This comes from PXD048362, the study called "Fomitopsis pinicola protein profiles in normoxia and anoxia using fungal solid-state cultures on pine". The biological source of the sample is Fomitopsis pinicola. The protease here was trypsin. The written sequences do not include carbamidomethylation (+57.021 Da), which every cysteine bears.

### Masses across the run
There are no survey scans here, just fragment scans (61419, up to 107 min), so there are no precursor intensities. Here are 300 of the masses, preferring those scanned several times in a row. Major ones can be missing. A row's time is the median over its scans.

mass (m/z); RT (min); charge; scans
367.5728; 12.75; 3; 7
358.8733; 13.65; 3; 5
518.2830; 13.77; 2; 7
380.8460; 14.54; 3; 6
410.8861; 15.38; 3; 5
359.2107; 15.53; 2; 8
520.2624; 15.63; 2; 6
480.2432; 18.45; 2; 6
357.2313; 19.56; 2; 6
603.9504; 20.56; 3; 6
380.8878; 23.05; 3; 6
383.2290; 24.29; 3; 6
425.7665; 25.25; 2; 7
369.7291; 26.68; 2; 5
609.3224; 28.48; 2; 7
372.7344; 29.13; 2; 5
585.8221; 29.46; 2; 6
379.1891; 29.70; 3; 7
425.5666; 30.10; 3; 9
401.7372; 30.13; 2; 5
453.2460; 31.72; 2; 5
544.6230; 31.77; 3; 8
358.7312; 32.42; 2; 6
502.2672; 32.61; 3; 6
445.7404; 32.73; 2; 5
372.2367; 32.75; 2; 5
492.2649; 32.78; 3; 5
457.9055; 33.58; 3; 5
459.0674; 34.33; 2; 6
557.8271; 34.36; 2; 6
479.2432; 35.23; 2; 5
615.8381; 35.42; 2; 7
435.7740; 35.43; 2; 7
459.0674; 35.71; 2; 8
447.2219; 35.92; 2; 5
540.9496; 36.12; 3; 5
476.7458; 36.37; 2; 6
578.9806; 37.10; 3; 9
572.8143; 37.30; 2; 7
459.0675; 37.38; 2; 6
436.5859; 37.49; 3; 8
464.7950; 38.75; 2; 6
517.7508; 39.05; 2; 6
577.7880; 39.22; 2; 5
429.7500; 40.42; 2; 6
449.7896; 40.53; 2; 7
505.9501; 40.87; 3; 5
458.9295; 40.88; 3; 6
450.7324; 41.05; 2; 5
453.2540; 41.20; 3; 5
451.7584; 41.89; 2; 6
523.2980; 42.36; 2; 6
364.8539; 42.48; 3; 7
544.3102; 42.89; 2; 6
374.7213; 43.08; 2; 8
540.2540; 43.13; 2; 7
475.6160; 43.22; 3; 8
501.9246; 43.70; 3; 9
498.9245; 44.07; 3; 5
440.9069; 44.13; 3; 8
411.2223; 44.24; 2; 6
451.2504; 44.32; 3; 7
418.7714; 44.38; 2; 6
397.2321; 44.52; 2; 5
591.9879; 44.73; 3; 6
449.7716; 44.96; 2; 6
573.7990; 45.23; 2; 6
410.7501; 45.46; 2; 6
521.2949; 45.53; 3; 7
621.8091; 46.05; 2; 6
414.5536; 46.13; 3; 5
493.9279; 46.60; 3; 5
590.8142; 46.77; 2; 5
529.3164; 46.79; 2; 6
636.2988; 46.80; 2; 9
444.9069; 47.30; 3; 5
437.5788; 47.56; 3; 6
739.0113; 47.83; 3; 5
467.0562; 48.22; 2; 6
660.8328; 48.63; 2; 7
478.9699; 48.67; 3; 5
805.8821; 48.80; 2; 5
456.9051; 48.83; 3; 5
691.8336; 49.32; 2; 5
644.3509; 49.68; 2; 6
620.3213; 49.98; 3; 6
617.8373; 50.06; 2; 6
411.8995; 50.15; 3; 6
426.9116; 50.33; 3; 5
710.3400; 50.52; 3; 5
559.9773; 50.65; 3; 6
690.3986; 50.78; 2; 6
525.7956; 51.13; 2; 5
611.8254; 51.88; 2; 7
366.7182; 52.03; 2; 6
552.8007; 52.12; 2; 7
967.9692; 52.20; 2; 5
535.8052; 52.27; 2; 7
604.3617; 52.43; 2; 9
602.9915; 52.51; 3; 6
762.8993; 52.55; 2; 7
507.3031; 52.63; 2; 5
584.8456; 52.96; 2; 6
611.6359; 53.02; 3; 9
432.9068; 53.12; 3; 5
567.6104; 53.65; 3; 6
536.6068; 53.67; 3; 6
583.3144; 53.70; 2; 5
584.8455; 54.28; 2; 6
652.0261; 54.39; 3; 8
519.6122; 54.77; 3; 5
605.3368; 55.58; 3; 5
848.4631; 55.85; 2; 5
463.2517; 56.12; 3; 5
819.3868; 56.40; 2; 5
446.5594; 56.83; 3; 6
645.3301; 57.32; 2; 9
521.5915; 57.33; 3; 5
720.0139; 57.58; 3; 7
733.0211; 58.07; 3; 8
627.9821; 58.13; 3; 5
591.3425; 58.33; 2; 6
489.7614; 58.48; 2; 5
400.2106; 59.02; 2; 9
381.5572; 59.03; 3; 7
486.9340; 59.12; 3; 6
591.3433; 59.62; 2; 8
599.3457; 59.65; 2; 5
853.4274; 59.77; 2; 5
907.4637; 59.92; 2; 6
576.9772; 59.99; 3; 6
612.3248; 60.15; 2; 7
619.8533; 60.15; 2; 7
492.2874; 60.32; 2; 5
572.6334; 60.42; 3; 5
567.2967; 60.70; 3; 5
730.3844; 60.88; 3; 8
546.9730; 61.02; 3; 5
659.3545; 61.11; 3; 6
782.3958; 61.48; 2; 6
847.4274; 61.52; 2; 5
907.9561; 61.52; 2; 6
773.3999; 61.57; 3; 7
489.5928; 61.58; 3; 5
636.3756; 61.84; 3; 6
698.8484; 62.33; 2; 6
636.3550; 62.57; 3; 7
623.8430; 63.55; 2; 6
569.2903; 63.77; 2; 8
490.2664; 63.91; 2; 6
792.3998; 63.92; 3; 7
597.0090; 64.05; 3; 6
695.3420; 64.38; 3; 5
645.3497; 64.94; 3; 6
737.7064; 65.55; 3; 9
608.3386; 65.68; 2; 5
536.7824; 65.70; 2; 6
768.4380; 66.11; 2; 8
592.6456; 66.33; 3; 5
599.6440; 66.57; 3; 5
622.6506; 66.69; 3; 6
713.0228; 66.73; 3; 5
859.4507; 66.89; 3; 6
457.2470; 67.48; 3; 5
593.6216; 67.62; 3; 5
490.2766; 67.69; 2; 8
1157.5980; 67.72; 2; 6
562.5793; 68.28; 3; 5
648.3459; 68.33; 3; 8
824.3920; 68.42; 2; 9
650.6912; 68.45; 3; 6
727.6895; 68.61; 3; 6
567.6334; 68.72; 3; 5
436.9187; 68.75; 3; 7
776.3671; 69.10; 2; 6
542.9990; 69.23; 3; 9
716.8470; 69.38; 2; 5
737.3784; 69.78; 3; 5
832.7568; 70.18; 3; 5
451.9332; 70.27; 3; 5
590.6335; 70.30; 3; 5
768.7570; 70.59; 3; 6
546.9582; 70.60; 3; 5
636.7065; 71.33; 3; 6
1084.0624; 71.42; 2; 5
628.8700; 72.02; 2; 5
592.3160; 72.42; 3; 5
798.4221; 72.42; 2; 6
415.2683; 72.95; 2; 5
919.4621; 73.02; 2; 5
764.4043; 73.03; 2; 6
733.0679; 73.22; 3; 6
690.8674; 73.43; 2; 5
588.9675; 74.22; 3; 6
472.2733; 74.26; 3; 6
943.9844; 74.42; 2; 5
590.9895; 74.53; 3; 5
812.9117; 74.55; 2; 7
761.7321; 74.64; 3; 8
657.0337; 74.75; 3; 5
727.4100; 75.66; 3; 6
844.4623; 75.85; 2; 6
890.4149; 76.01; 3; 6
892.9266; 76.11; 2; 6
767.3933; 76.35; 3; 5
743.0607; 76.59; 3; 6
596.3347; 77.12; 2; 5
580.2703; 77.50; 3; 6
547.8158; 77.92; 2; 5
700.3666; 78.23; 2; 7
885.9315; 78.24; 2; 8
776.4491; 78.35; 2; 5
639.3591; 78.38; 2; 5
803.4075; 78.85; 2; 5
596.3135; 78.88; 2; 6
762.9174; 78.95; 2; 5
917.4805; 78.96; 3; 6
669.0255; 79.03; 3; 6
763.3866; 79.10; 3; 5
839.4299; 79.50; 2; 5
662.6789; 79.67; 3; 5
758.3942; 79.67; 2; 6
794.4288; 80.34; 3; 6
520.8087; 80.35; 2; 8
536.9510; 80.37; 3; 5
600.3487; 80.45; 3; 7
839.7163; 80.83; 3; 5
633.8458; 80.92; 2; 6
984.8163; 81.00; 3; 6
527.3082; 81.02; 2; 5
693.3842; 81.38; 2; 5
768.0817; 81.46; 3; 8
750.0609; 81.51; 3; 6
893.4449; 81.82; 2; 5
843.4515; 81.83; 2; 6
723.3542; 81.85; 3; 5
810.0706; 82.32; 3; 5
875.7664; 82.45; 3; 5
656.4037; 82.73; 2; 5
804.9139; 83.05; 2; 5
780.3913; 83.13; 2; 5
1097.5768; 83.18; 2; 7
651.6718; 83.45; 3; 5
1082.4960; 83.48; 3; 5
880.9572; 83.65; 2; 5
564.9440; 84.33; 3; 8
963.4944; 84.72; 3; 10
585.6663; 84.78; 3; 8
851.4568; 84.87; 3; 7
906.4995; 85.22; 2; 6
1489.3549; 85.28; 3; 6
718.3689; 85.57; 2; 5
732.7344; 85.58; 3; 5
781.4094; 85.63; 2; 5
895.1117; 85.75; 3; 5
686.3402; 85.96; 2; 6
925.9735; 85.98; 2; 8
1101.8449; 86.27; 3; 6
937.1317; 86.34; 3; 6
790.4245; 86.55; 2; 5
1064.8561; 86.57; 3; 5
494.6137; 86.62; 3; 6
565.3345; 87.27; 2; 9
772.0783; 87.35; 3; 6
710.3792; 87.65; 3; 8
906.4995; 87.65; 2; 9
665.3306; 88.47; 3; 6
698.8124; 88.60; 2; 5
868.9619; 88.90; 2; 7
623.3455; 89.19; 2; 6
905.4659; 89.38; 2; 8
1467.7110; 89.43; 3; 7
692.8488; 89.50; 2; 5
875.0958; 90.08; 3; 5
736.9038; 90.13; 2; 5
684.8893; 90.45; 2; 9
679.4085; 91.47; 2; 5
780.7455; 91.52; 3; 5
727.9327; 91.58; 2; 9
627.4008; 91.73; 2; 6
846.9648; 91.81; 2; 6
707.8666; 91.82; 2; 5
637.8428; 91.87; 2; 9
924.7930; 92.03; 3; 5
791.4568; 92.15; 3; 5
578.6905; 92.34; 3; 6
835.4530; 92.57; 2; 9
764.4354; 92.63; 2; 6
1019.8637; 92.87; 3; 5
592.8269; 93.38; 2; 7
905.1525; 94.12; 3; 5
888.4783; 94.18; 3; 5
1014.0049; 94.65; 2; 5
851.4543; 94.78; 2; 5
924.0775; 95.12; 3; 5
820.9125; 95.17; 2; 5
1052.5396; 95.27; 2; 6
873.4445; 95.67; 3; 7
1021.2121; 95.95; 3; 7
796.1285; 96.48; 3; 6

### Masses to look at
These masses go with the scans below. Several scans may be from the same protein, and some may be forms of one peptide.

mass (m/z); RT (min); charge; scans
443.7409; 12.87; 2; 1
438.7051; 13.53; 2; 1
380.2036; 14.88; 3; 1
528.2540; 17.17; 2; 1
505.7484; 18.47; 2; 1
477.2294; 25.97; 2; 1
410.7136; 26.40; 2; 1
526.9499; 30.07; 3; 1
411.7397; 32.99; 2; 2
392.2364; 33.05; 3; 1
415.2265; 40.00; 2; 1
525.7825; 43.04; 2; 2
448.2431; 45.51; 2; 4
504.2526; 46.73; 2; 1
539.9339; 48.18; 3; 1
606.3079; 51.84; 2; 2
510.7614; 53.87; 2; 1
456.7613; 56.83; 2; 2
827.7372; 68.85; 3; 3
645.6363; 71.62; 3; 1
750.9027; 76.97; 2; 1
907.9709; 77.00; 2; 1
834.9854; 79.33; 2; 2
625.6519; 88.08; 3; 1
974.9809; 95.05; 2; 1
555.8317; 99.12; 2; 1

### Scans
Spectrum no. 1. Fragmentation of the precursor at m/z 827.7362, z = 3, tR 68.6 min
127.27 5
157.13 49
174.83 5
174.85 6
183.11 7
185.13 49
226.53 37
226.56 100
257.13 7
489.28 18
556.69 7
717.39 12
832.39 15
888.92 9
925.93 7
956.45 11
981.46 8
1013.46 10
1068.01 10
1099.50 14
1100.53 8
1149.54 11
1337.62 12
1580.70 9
Sequences that fit: {"ALVTANAIM[Oxidation]NEFDKDDLDSVQR": "90%"}
Peak identities: 157.13 a2+ | 185.13 b2+ | 257.13 int(ANA) | 489.28 y4+ | 717.39 y6+ | 956.45 y16++ | 981.46 y17-CH4SO++ | 1013.46 y17++ | 1099.50 y19++ | 1337.62 y11+ | 1580.70 y13+

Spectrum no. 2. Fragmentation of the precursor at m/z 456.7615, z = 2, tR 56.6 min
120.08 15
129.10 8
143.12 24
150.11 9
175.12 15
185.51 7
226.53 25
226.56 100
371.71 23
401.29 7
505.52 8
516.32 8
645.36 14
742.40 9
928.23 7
Sequences that fit: {"GLPEDLIR": "99%"}
Peak identities: 143.12 a2+ | 175.12 y1+ | 371.71 y6++ | 401.29 y3+ | 516.32 y4+ | 645.36 y5+ | 742.40 y6+

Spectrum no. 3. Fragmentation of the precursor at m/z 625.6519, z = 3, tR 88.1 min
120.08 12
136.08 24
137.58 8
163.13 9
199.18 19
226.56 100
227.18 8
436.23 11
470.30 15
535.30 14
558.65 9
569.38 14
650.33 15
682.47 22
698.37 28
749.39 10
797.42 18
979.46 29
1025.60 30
Sequences that fit: {"EGHAAALVDDVVYVFGGR": "90%"}
Peak identities: 120.08 imm F | 136.08 imm Y | 436.23 y4+ | 535.30 y5+ | 650.33 b7+ | 698.37 y6+ | 749.39 b8+ | 797.42 y7+ | 979.46 b10+

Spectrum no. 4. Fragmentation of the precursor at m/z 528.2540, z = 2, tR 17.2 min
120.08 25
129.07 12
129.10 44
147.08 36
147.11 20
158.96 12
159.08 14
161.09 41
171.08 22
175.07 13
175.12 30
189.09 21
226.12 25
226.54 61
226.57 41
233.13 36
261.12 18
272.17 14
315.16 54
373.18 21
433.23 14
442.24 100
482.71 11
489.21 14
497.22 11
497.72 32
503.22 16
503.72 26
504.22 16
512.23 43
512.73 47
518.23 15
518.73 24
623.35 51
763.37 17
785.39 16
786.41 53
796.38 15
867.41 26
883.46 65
Sequences that fit: {"TSAGSIDYNK": "90%"}
Peak identities: 129.10 y1-H2O+ | 147.11 y1+ | 161.09 a2+ | 171.08 b2-H2O+ | 189.09 b2+ | 796.38 y7+ | 867.41 y8+

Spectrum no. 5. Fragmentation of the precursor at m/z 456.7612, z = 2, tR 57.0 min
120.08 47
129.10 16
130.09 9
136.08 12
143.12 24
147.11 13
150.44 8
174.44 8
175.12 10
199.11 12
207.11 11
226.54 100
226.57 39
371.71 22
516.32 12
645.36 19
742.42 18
The same precursor as scan 2 and at about the same time. The peaks in common include that scan's y1+, y4+, y5+, y6+ and y6++.
Sequences that fit: {"GLPEDLIR": "99%"}
Peak identities: 143.12 a2+ | 175.12 y1+ | 371.71 y6++ | 516.32 y4+ | 645.36 y5+ | 742.42 y6+

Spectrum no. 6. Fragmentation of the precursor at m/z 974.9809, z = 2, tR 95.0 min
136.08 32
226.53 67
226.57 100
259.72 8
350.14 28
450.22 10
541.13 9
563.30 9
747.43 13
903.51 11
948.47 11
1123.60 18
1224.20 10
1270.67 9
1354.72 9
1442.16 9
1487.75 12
Sequences that fit: {"YADLSEFGYGVAILSESK": "90%"}
Peak identities: 136.08 imm Y | 350.14 b3+ | 450.22 y4+ | 563.30 y5+ | 747.43 y7+ | 903.51 y9+ | 1123.60 y11+ | 1270.67 y12+

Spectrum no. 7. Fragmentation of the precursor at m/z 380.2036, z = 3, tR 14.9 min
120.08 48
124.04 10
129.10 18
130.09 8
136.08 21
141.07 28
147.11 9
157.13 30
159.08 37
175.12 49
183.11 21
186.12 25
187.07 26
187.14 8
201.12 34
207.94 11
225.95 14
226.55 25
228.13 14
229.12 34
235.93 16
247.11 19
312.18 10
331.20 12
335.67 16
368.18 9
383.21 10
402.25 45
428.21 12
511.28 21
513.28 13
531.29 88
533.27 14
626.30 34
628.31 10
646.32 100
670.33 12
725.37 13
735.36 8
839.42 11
Sequences that fit: {"ALVGQHDSVGR": "90%"}
Peak identities: 157.13 a2+ | 175.12 y1+ | 335.67 y6++ | 428.21 y8++ | 533.27 y5+ | 670.33 y6+
Probable co-eluting peptide: GEINVDQAHR/3 at m/z 380.19, with 187.07 b2+ | 312.18 y2+ | 383.21 y3+ | 511.28 y4+ | 626.30 y5+ | 725.37 y6+ | 839.42 y7+

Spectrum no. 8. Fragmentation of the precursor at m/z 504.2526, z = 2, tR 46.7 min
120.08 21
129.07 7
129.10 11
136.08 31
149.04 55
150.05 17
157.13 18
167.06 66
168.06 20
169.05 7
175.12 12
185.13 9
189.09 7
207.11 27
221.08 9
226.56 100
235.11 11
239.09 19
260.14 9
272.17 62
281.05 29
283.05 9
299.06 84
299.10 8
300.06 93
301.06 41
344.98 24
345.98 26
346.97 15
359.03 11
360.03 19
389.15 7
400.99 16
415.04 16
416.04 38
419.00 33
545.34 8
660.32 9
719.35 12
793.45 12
Sequences that fit: {"AYICLDPR": "90%"}
Peak identities: 136.08 imm Y | 175.12 y1+ | 207.11 a2+ | 235.11 b2+ | 272.17 y2+ | 660.32 y5+

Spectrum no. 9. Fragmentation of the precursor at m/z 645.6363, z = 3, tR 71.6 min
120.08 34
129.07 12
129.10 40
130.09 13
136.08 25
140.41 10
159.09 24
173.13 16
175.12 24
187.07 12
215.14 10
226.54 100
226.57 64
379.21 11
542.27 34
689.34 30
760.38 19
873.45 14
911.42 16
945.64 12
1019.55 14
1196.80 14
Sequences that fit: {"ISMEGEKDDLQFYFGR": "90%"}
Peak identities: 120.08 imm F | 136.08 imm Y | 173.13 a2+ | 175.12 y1+ | 379.21 y3+ | 542.27 y4+ | 689.34 y5+ | 911.42 y15++

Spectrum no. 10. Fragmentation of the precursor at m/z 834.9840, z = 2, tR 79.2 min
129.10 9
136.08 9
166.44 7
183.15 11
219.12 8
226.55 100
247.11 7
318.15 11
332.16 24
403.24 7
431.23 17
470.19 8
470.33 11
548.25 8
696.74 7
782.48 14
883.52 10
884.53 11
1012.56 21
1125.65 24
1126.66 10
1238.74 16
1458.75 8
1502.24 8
Sequences that fit: {"IAM[Oxidation]VLLETPTNPLLK": "99%"}
Peak identities: 129.10 y1-H2O+ | 318.15 int(AM[Oxidation]V) | 332.16 b3+ | 403.24 a4+ | 431.23 b4+ | 470.33 y4+ | 782.48 y7+ | 883.52 y8+ | 1012.56 y9+ | 1125.65 y10+ | 1238.74 y11+

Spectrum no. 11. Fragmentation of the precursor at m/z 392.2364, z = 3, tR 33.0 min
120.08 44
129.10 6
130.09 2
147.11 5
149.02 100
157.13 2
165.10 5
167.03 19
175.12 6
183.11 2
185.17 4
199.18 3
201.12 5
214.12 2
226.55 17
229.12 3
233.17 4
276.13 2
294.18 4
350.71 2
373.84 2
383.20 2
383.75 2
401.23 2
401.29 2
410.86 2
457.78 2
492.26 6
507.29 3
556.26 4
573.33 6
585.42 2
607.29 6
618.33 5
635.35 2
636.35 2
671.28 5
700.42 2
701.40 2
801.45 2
Sequences that fit: {"FLLTNSKVPR": "90%"}
Peak identities: 120.08 imm F | 175.12 y1+ | 233.17 a2+ | 350.71 y6++ | 401.23 y7++ | 457.78 y8++ | 700.42 y6+ | 801.45 y7+

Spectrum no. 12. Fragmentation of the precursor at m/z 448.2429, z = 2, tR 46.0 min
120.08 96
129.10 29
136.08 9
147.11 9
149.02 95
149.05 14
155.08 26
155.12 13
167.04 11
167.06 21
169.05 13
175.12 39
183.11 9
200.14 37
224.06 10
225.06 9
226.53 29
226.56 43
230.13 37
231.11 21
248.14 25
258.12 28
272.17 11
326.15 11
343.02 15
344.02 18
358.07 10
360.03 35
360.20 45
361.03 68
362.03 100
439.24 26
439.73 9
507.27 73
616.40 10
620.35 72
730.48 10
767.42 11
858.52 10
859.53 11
Sequences that fit: {"QFIFGQR": "98%"}
Peak identities: 120.08 imm F | 175.12 y1+ | 248.14 a2+ | 258.12 b2-H2O+ | 360.20 y3+ | 439.24 precursor-H2O++ | 439.73 precursor-NH3++ | 507.27 y4+ | 620.35 y5+ | 767.42 y6+

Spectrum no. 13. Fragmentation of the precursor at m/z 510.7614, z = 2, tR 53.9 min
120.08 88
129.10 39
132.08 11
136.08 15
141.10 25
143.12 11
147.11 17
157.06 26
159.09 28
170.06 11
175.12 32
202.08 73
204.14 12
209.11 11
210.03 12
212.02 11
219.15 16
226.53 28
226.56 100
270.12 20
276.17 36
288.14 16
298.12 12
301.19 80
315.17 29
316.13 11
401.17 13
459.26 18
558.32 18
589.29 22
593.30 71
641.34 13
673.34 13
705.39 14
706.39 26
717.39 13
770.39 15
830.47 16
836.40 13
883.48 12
Sequences that fit: {"EWFVSAPGK": "99%"}
Peak identities: 120.08 imm F | 129.10 y1-H2O+ | 147.11 y1+ | 159.09 imm W | 204.14 y2+ | 288.14 a2+ | 298.12 b2-H2O+ | 301.19 y3+ | 316.13 b2+ | 459.26 y5+ | 558.32 y6+ | 705.39 y7+

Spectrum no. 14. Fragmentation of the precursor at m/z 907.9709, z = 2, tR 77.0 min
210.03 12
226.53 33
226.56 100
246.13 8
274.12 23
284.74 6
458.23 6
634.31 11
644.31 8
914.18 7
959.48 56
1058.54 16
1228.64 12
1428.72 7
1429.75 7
Sequences that fit: {"ICIAEGLVPLDTSPSSR": "90%"}
Peak identities: 246.13 a2+ | 274.12 b2+ | 634.31 y6+ | 644.31 b6+ | 959.48 y9+ | 1058.54 y10+ | 1228.64 y12+ | 1428.72 y14+

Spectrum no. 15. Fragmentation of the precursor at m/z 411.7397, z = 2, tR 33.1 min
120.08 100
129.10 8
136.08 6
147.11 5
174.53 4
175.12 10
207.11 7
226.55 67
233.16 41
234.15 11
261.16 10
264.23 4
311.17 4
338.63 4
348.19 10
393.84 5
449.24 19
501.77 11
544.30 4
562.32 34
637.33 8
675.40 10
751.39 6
Sequences that fit: {"FLLTNSK": "99%"}
Peak identities: 120.08 imm F | 129.10 y1-H2O+ | 147.11 y1+ | 233.16 a2+ | 234.15 y2+ | 261.16 b2+ | 348.19 y3+ | 449.24 y4+ | 562.32 y5+ | 675.40 y6+

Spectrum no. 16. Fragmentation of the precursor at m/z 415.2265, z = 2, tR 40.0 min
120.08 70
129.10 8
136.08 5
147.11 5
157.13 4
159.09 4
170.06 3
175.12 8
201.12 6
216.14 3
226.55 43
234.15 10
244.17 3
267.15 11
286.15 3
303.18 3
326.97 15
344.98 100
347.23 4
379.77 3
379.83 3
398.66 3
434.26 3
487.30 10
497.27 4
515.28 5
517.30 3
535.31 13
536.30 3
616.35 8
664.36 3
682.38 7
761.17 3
Sequences that fit: {"FFTSLSK": "99%"}
Peak identities: 120.08 imm F | 129.10 y1-H2O+ | 147.11 y1+ | 216.14 y2-H2O+ | 234.15 y2+ | 267.15 a2+ | 347.23 y3+ | 434.26 y4+ | 517.30 y5-H2O+ | 535.31 y5+ | 682.38 y6+

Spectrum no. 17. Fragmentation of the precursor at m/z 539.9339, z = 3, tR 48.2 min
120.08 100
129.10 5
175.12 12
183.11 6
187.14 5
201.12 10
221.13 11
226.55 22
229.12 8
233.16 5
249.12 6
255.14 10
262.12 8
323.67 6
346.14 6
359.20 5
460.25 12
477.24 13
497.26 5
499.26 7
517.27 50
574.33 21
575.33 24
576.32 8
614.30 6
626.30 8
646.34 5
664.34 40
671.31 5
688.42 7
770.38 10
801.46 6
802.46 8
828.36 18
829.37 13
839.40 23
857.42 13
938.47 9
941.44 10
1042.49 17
Sequences that fit: {"LDTFVTLSDEQGHR": "99%"}
Peak identities: 120.08 imm F | 175.12 y1+ | 201.12 a2+ | 229.12 b2+ | 497.26 y4+ | 626.30 y5+ | 828.36 y7+ | 941.44 y8+ | 1042.49 y9+

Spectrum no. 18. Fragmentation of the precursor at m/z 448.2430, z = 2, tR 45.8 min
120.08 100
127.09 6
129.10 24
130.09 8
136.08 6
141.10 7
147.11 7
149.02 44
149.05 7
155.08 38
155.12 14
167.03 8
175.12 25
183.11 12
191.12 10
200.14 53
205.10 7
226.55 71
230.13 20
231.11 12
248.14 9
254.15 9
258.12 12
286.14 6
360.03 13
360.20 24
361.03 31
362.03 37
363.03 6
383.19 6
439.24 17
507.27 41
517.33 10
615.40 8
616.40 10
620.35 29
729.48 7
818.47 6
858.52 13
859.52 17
The same precursor as scan 12 and at about the same time. Shared peaks include that scan's y1+, y3+, y4+ and y5+.
Sequences that fit: {"QFIFGQR": "95%"}
Peak identities: 120.08 imm F | 175.12 y1+ | 248.14 a2+ | 258.12 b2-H2O+ | 360.20 y3+ | 439.24 precursor-H2O++ | 507.27 y4+ | 620.35 y5+

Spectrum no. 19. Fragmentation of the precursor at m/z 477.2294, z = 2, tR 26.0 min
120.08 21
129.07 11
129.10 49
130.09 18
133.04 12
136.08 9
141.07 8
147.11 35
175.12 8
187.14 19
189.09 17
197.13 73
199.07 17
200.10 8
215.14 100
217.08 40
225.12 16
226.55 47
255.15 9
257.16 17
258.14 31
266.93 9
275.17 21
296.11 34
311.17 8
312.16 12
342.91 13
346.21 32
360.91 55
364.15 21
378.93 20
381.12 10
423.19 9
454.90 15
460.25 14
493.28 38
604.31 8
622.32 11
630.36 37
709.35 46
Sequences that fit: {"CYGLTSPR": "90%"}
Peak identities: 133.04 a1+ | 136.08 imm Y | 175.12 y1+ | 255.15 y2-NH3+ | 296.11 a2+ | 381.12 b3+ | 460.25 y4+ | 630.36 y6+
Probable co-eluting peptide: ELSEFAQK/2 at m/z 476.24, with 147.11 y1+ | 275.17 y2+ | 346.21 y3+ | 493.28 y4+ | 622.32 y5+ | 709.35 y6+

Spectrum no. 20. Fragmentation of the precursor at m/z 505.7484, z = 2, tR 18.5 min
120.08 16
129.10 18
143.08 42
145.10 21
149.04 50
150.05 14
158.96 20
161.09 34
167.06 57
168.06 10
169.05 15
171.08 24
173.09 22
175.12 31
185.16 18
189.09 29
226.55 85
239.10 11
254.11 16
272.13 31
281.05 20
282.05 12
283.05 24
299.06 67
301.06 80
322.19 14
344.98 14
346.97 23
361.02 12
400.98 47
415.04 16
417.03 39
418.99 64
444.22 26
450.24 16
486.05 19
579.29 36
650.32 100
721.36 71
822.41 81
Sequences that fit: {"STTAAEQFR": "99%"}
Peak identities: 120.08 imm F | 161.09 a2+ | 171.08 b2-H2O+ | 175.12 y1+ | 189.09 b2+ | 272.13 b3-H2O+ | 322.19 y2+ | 450.24 y3+ | 579.29 y4+ | 650.32 y5+ | 721.36 y6+ | 822.41 y7+

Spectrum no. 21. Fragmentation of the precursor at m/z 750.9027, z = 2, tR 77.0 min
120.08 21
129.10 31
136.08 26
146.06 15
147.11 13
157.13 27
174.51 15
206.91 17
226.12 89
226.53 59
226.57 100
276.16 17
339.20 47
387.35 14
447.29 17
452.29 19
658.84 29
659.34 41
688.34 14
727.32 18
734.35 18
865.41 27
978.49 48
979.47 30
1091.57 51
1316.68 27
Sequences that fit: {"ALPQLLMTDEIEK": "99%"}
Peak identities: 129.10 y1-H2O+ | 147.11 y1+ | 157.13 a2+ | 276.16 y2+ | 339.20 int(LPQ) | 658.84 y11++ | 659.34 y11++ isotope | 734.35 y6+ | 865.41 y7+ | 978.49 y8+ | 1091.57 y9+ | 1316.68 y11+

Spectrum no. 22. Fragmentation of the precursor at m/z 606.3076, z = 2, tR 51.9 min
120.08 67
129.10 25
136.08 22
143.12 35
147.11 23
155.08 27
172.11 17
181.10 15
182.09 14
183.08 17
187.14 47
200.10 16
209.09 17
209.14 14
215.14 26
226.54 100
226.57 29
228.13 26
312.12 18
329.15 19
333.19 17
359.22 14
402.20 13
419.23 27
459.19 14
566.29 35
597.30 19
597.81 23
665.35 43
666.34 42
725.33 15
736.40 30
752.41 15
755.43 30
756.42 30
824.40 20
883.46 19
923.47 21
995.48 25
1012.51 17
Sequences that fit: {"QAEFAVFSNAK": "99%"}
Peak identities: 120.08 imm F | 129.10 y1-H2O+ | 147.11 y1+ | 172.11 a2+ | 182.09 b2-H2O+ | 183.08 b2-NH3+ | 200.10 b2+ | 312.12 b3-NH3+ | 329.15 b3+ | 333.19 y6++ | 402.20 y4-NH3+ | 419.23 y4+ | 459.19 b4-NH3+ | 566.29 y5+ | 597.30 precursor-H2O++ | 597.81 precursor-H2O++ isotope | 736.40 y7+ | 883.46 y8+ | 995.48 y9-NH3+ | 1012.51 y9+

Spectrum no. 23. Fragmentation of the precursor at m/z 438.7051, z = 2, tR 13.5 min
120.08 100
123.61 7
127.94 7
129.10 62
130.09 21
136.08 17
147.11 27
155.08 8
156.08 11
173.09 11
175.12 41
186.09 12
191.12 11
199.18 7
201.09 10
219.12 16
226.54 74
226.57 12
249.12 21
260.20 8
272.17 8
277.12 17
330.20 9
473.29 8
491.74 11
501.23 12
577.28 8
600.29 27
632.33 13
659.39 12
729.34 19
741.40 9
Sequences that fit: {"FEVCGHK": "80%"}
Peak identities: 120.08 imm F | 129.10 y1-H2O+ | 130.09 y1-NH3+ | 147.11 y1+ | 249.12 a2+ | 277.12 b2+ | 501.23 y4+ | 600.29 y5+ | 729.34 y6+

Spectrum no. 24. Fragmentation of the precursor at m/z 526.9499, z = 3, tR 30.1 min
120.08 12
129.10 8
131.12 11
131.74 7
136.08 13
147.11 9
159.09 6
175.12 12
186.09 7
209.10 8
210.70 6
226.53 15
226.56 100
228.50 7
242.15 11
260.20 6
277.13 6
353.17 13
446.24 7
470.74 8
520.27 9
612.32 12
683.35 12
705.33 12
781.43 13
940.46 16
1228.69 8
Sequences that fit: {"LQANLVEQAHAASAR": "90%"}
Peak identities: 175.12 y1+ | 242.15 b2+ | 470.74 y9++ | 520.27 y10++ | 612.32 y6+ | 683.35 y7+ | 940.46 y9+

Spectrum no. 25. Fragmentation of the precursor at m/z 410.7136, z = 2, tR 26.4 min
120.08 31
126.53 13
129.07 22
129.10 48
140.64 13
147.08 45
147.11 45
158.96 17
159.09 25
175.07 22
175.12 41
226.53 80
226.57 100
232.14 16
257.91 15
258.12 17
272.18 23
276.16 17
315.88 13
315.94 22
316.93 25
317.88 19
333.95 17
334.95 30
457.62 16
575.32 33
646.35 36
Sequences that fit: {"SSAWLEK": "65%"}
Peak identities: 129.10 y1-H2O+ | 147.08 a2+ | 147.11 y1+ | 159.09 imm W | 175.07 b2+ | 276.16 y2+ | 575.32 y4+ | 646.35 y5+

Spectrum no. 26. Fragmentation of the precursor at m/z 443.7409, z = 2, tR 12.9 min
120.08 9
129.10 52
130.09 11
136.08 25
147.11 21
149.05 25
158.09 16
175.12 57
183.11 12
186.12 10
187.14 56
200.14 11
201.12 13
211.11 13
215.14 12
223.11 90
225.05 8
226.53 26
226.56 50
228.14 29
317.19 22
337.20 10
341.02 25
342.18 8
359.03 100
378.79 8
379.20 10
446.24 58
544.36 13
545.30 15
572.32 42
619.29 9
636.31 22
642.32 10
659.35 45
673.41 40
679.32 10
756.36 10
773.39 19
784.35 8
Sequences that fit: {"LNNVEAAR": "99%"}
Peak identities: 158.09 y1-NH3+ | 175.12 y1+ | 200.14 a2+ | 211.11 b2-NH3+ | 228.14 b2+ | 317.19 y3+ | 342.18 b3+ | 446.24 y4+ | 545.30 y5+ | 642.32 y6-NH3+ | 659.35 y6+ | 756.36 y7-NH3+ | 773.39 y7+

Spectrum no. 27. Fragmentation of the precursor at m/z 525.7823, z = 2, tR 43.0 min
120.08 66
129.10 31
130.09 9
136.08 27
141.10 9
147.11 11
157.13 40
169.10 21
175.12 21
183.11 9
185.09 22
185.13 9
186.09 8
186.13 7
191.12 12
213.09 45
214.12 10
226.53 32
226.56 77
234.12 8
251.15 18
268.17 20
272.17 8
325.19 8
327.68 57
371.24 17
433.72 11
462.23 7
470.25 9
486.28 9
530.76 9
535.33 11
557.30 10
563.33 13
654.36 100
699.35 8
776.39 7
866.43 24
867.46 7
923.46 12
Sequences that fit: {"ALPDPADVPR": "99%"}
Peak identities: 157.13 a2+ | 175.12 y1+ | 185.13 b2+ | 272.17 y2+ | 327.68 y6++ | 371.24 y3+ | 433.72 y8++ | 486.28 y4+ | 557.30 y5+ | 654.36 y6+ | 866.43 y8+

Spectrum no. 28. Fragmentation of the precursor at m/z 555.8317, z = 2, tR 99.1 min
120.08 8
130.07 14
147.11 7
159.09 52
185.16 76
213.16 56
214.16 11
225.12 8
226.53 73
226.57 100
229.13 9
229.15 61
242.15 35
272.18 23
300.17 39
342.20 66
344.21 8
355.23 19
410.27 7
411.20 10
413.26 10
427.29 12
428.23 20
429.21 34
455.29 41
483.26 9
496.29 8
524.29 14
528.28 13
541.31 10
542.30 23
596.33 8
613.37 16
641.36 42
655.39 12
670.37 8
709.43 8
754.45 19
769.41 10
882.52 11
Sequences that fit: {"LVELWLQLP": "99%"}
Peak identities: 159.09 imm W | 185.16 a2+ | 213.16 b2+ | 229.15 y2+ | 242.15 int(LQ) | 272.18 int(LW-CO) | 300.17 int(LW) | 342.20 b3+ | 355.23 int(LQL) | 411.20 int(ELW-H2O) | 413.26 int(LWL) | 427.29 a4+ | 428.23 int(WLQ) | 429.21 int(ELW) | 455.29 b4+ | 528.28 int(VELW) | 542.30 int(ELWL) | 613.37 a5+ | 641.36 b5+ | 754.45 b6+

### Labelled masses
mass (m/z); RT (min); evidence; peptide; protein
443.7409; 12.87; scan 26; LNNVEAAR; Uncharacterized protein (S8FKN9)
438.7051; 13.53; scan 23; FEVCGHK (uncertain); Alpha-mannosidase (S8DQ91), if the peptide is right
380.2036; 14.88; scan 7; ALVGQHDSVGR; Uncharacterized protein (S8FKN9)
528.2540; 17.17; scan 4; TSAGSIDYNK; Uncharacterized protein (S8FKN9)
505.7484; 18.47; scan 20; STTAAEQFR; Cystathionine beta-lyase (S8FT33)
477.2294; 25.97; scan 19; CYGLTSPR; Cystathionine beta-lyase (S8FT33)
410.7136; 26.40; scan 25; SSAWLEK (uncertain); Uncharacterized protein (S8FKN9), if the peptide is right
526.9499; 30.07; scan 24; LQANLVEQAHAASAR; Tip elongation aberrant protein 1 (S8EL50)
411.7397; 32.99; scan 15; FLLTNSK; Cystathionine beta-lyase (S8FT33)
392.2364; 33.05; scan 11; FLLTNSKVPR; Cystathionine beta-lyase (S8FT33)
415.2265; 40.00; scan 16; FFTSLSK; Uncharacterized protein (S8FKN9)
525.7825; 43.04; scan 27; ALPDPADVPR; Cystathionine beta-lyase (S8FT33)
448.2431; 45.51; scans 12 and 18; QFIFGQR; Alpha-mannosidase (S8DQ91)
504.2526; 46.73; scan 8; AYICLDPR; Uncharacterized protein (S8FKN9)
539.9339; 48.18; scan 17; LDTFVTLSDEQGHR; Uncharacterized protein (S8FKN9)
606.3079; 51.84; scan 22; QAEFAVFSNAK; Aspartate-semialdehyde dehydrogenase (S8FRD2)
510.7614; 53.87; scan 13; EWFVSAPGK; Cystathionine beta-lyase (S8FT33)
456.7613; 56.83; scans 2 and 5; GLPEDLIR; Cystathionine beta-lyase (S8FT33)
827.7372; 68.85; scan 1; ALVTANAIM[Oxidation]NEFDKDDLDSVQR; Alpha-mannosidase (S8DQ91)
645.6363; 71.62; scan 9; ISMEGEKDDLQFYFGR; Uncharacterized protein (S8FKN9)
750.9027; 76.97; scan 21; ALPQLLMTDEIEK; Uncharacterized protein (S8FKN9)
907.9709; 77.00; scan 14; ICIAEGLVPLDTSPSSR; Uncharacterized protein (S8FKN9)
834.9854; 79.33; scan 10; IAM[Oxidation]VLLETPTNPLLK; Cystathionine beta-lyase (S8FT33)
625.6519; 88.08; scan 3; EGHAAALVDDVVYVFGGR; Tip elongation aberrant protein 1 (S8EL50)
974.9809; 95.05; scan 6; YADLSEFGYGVAILSESK; Alpha-mannosidase (S8DQ91)
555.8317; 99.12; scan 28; LVELWLQLP; tripeptidyl-peptidase II (S8DTV9)

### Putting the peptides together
- Scans 1, 6, 12 and 18: 3 peptides of Alpha-mannosidase (FOMPIDRAFT_129991, S8DQ91, Fomitopsis schrenkii). These scans cover residues 244-265, 391-397 and 925-942 of its 1120 residues. Scan 23 may belong here too.
- Scans 2, 5, 10, 11, 13, 15, 19, 20 and 27: 8 peptides of Cystathionine beta-lyase (FOMPIDRAFT_1145026, S8FT33, Fomitopsis schrenkii). These scans cover residues 155-169, 370-377, 440-448, 472-479, 533-542, 693-702 and 780-788 of its 896 residues.
- Scans 3 and 24: 2 peptides of Tip elongation aberrant protein 1 (FOMPIDRAFT_1114932, S8EL50, Fomitopsis schrenkii). These scans cover residues 311-328 and 668-682 of its 1405 residues.
- Scans 4, 7, 8, 9, 14, 16, 17, 21 and 26: 9 peptides of Uncharacterized protein (FOMPIDRAFT_1051110, S8FKN9, Fomitopsis schrenkii). These scans cover residues 603-615, 775-781, 846-853, 894-924, 961-979, 1003-1018 and 1057-1066 of its 1380 residues. Scan 25 may belong here too.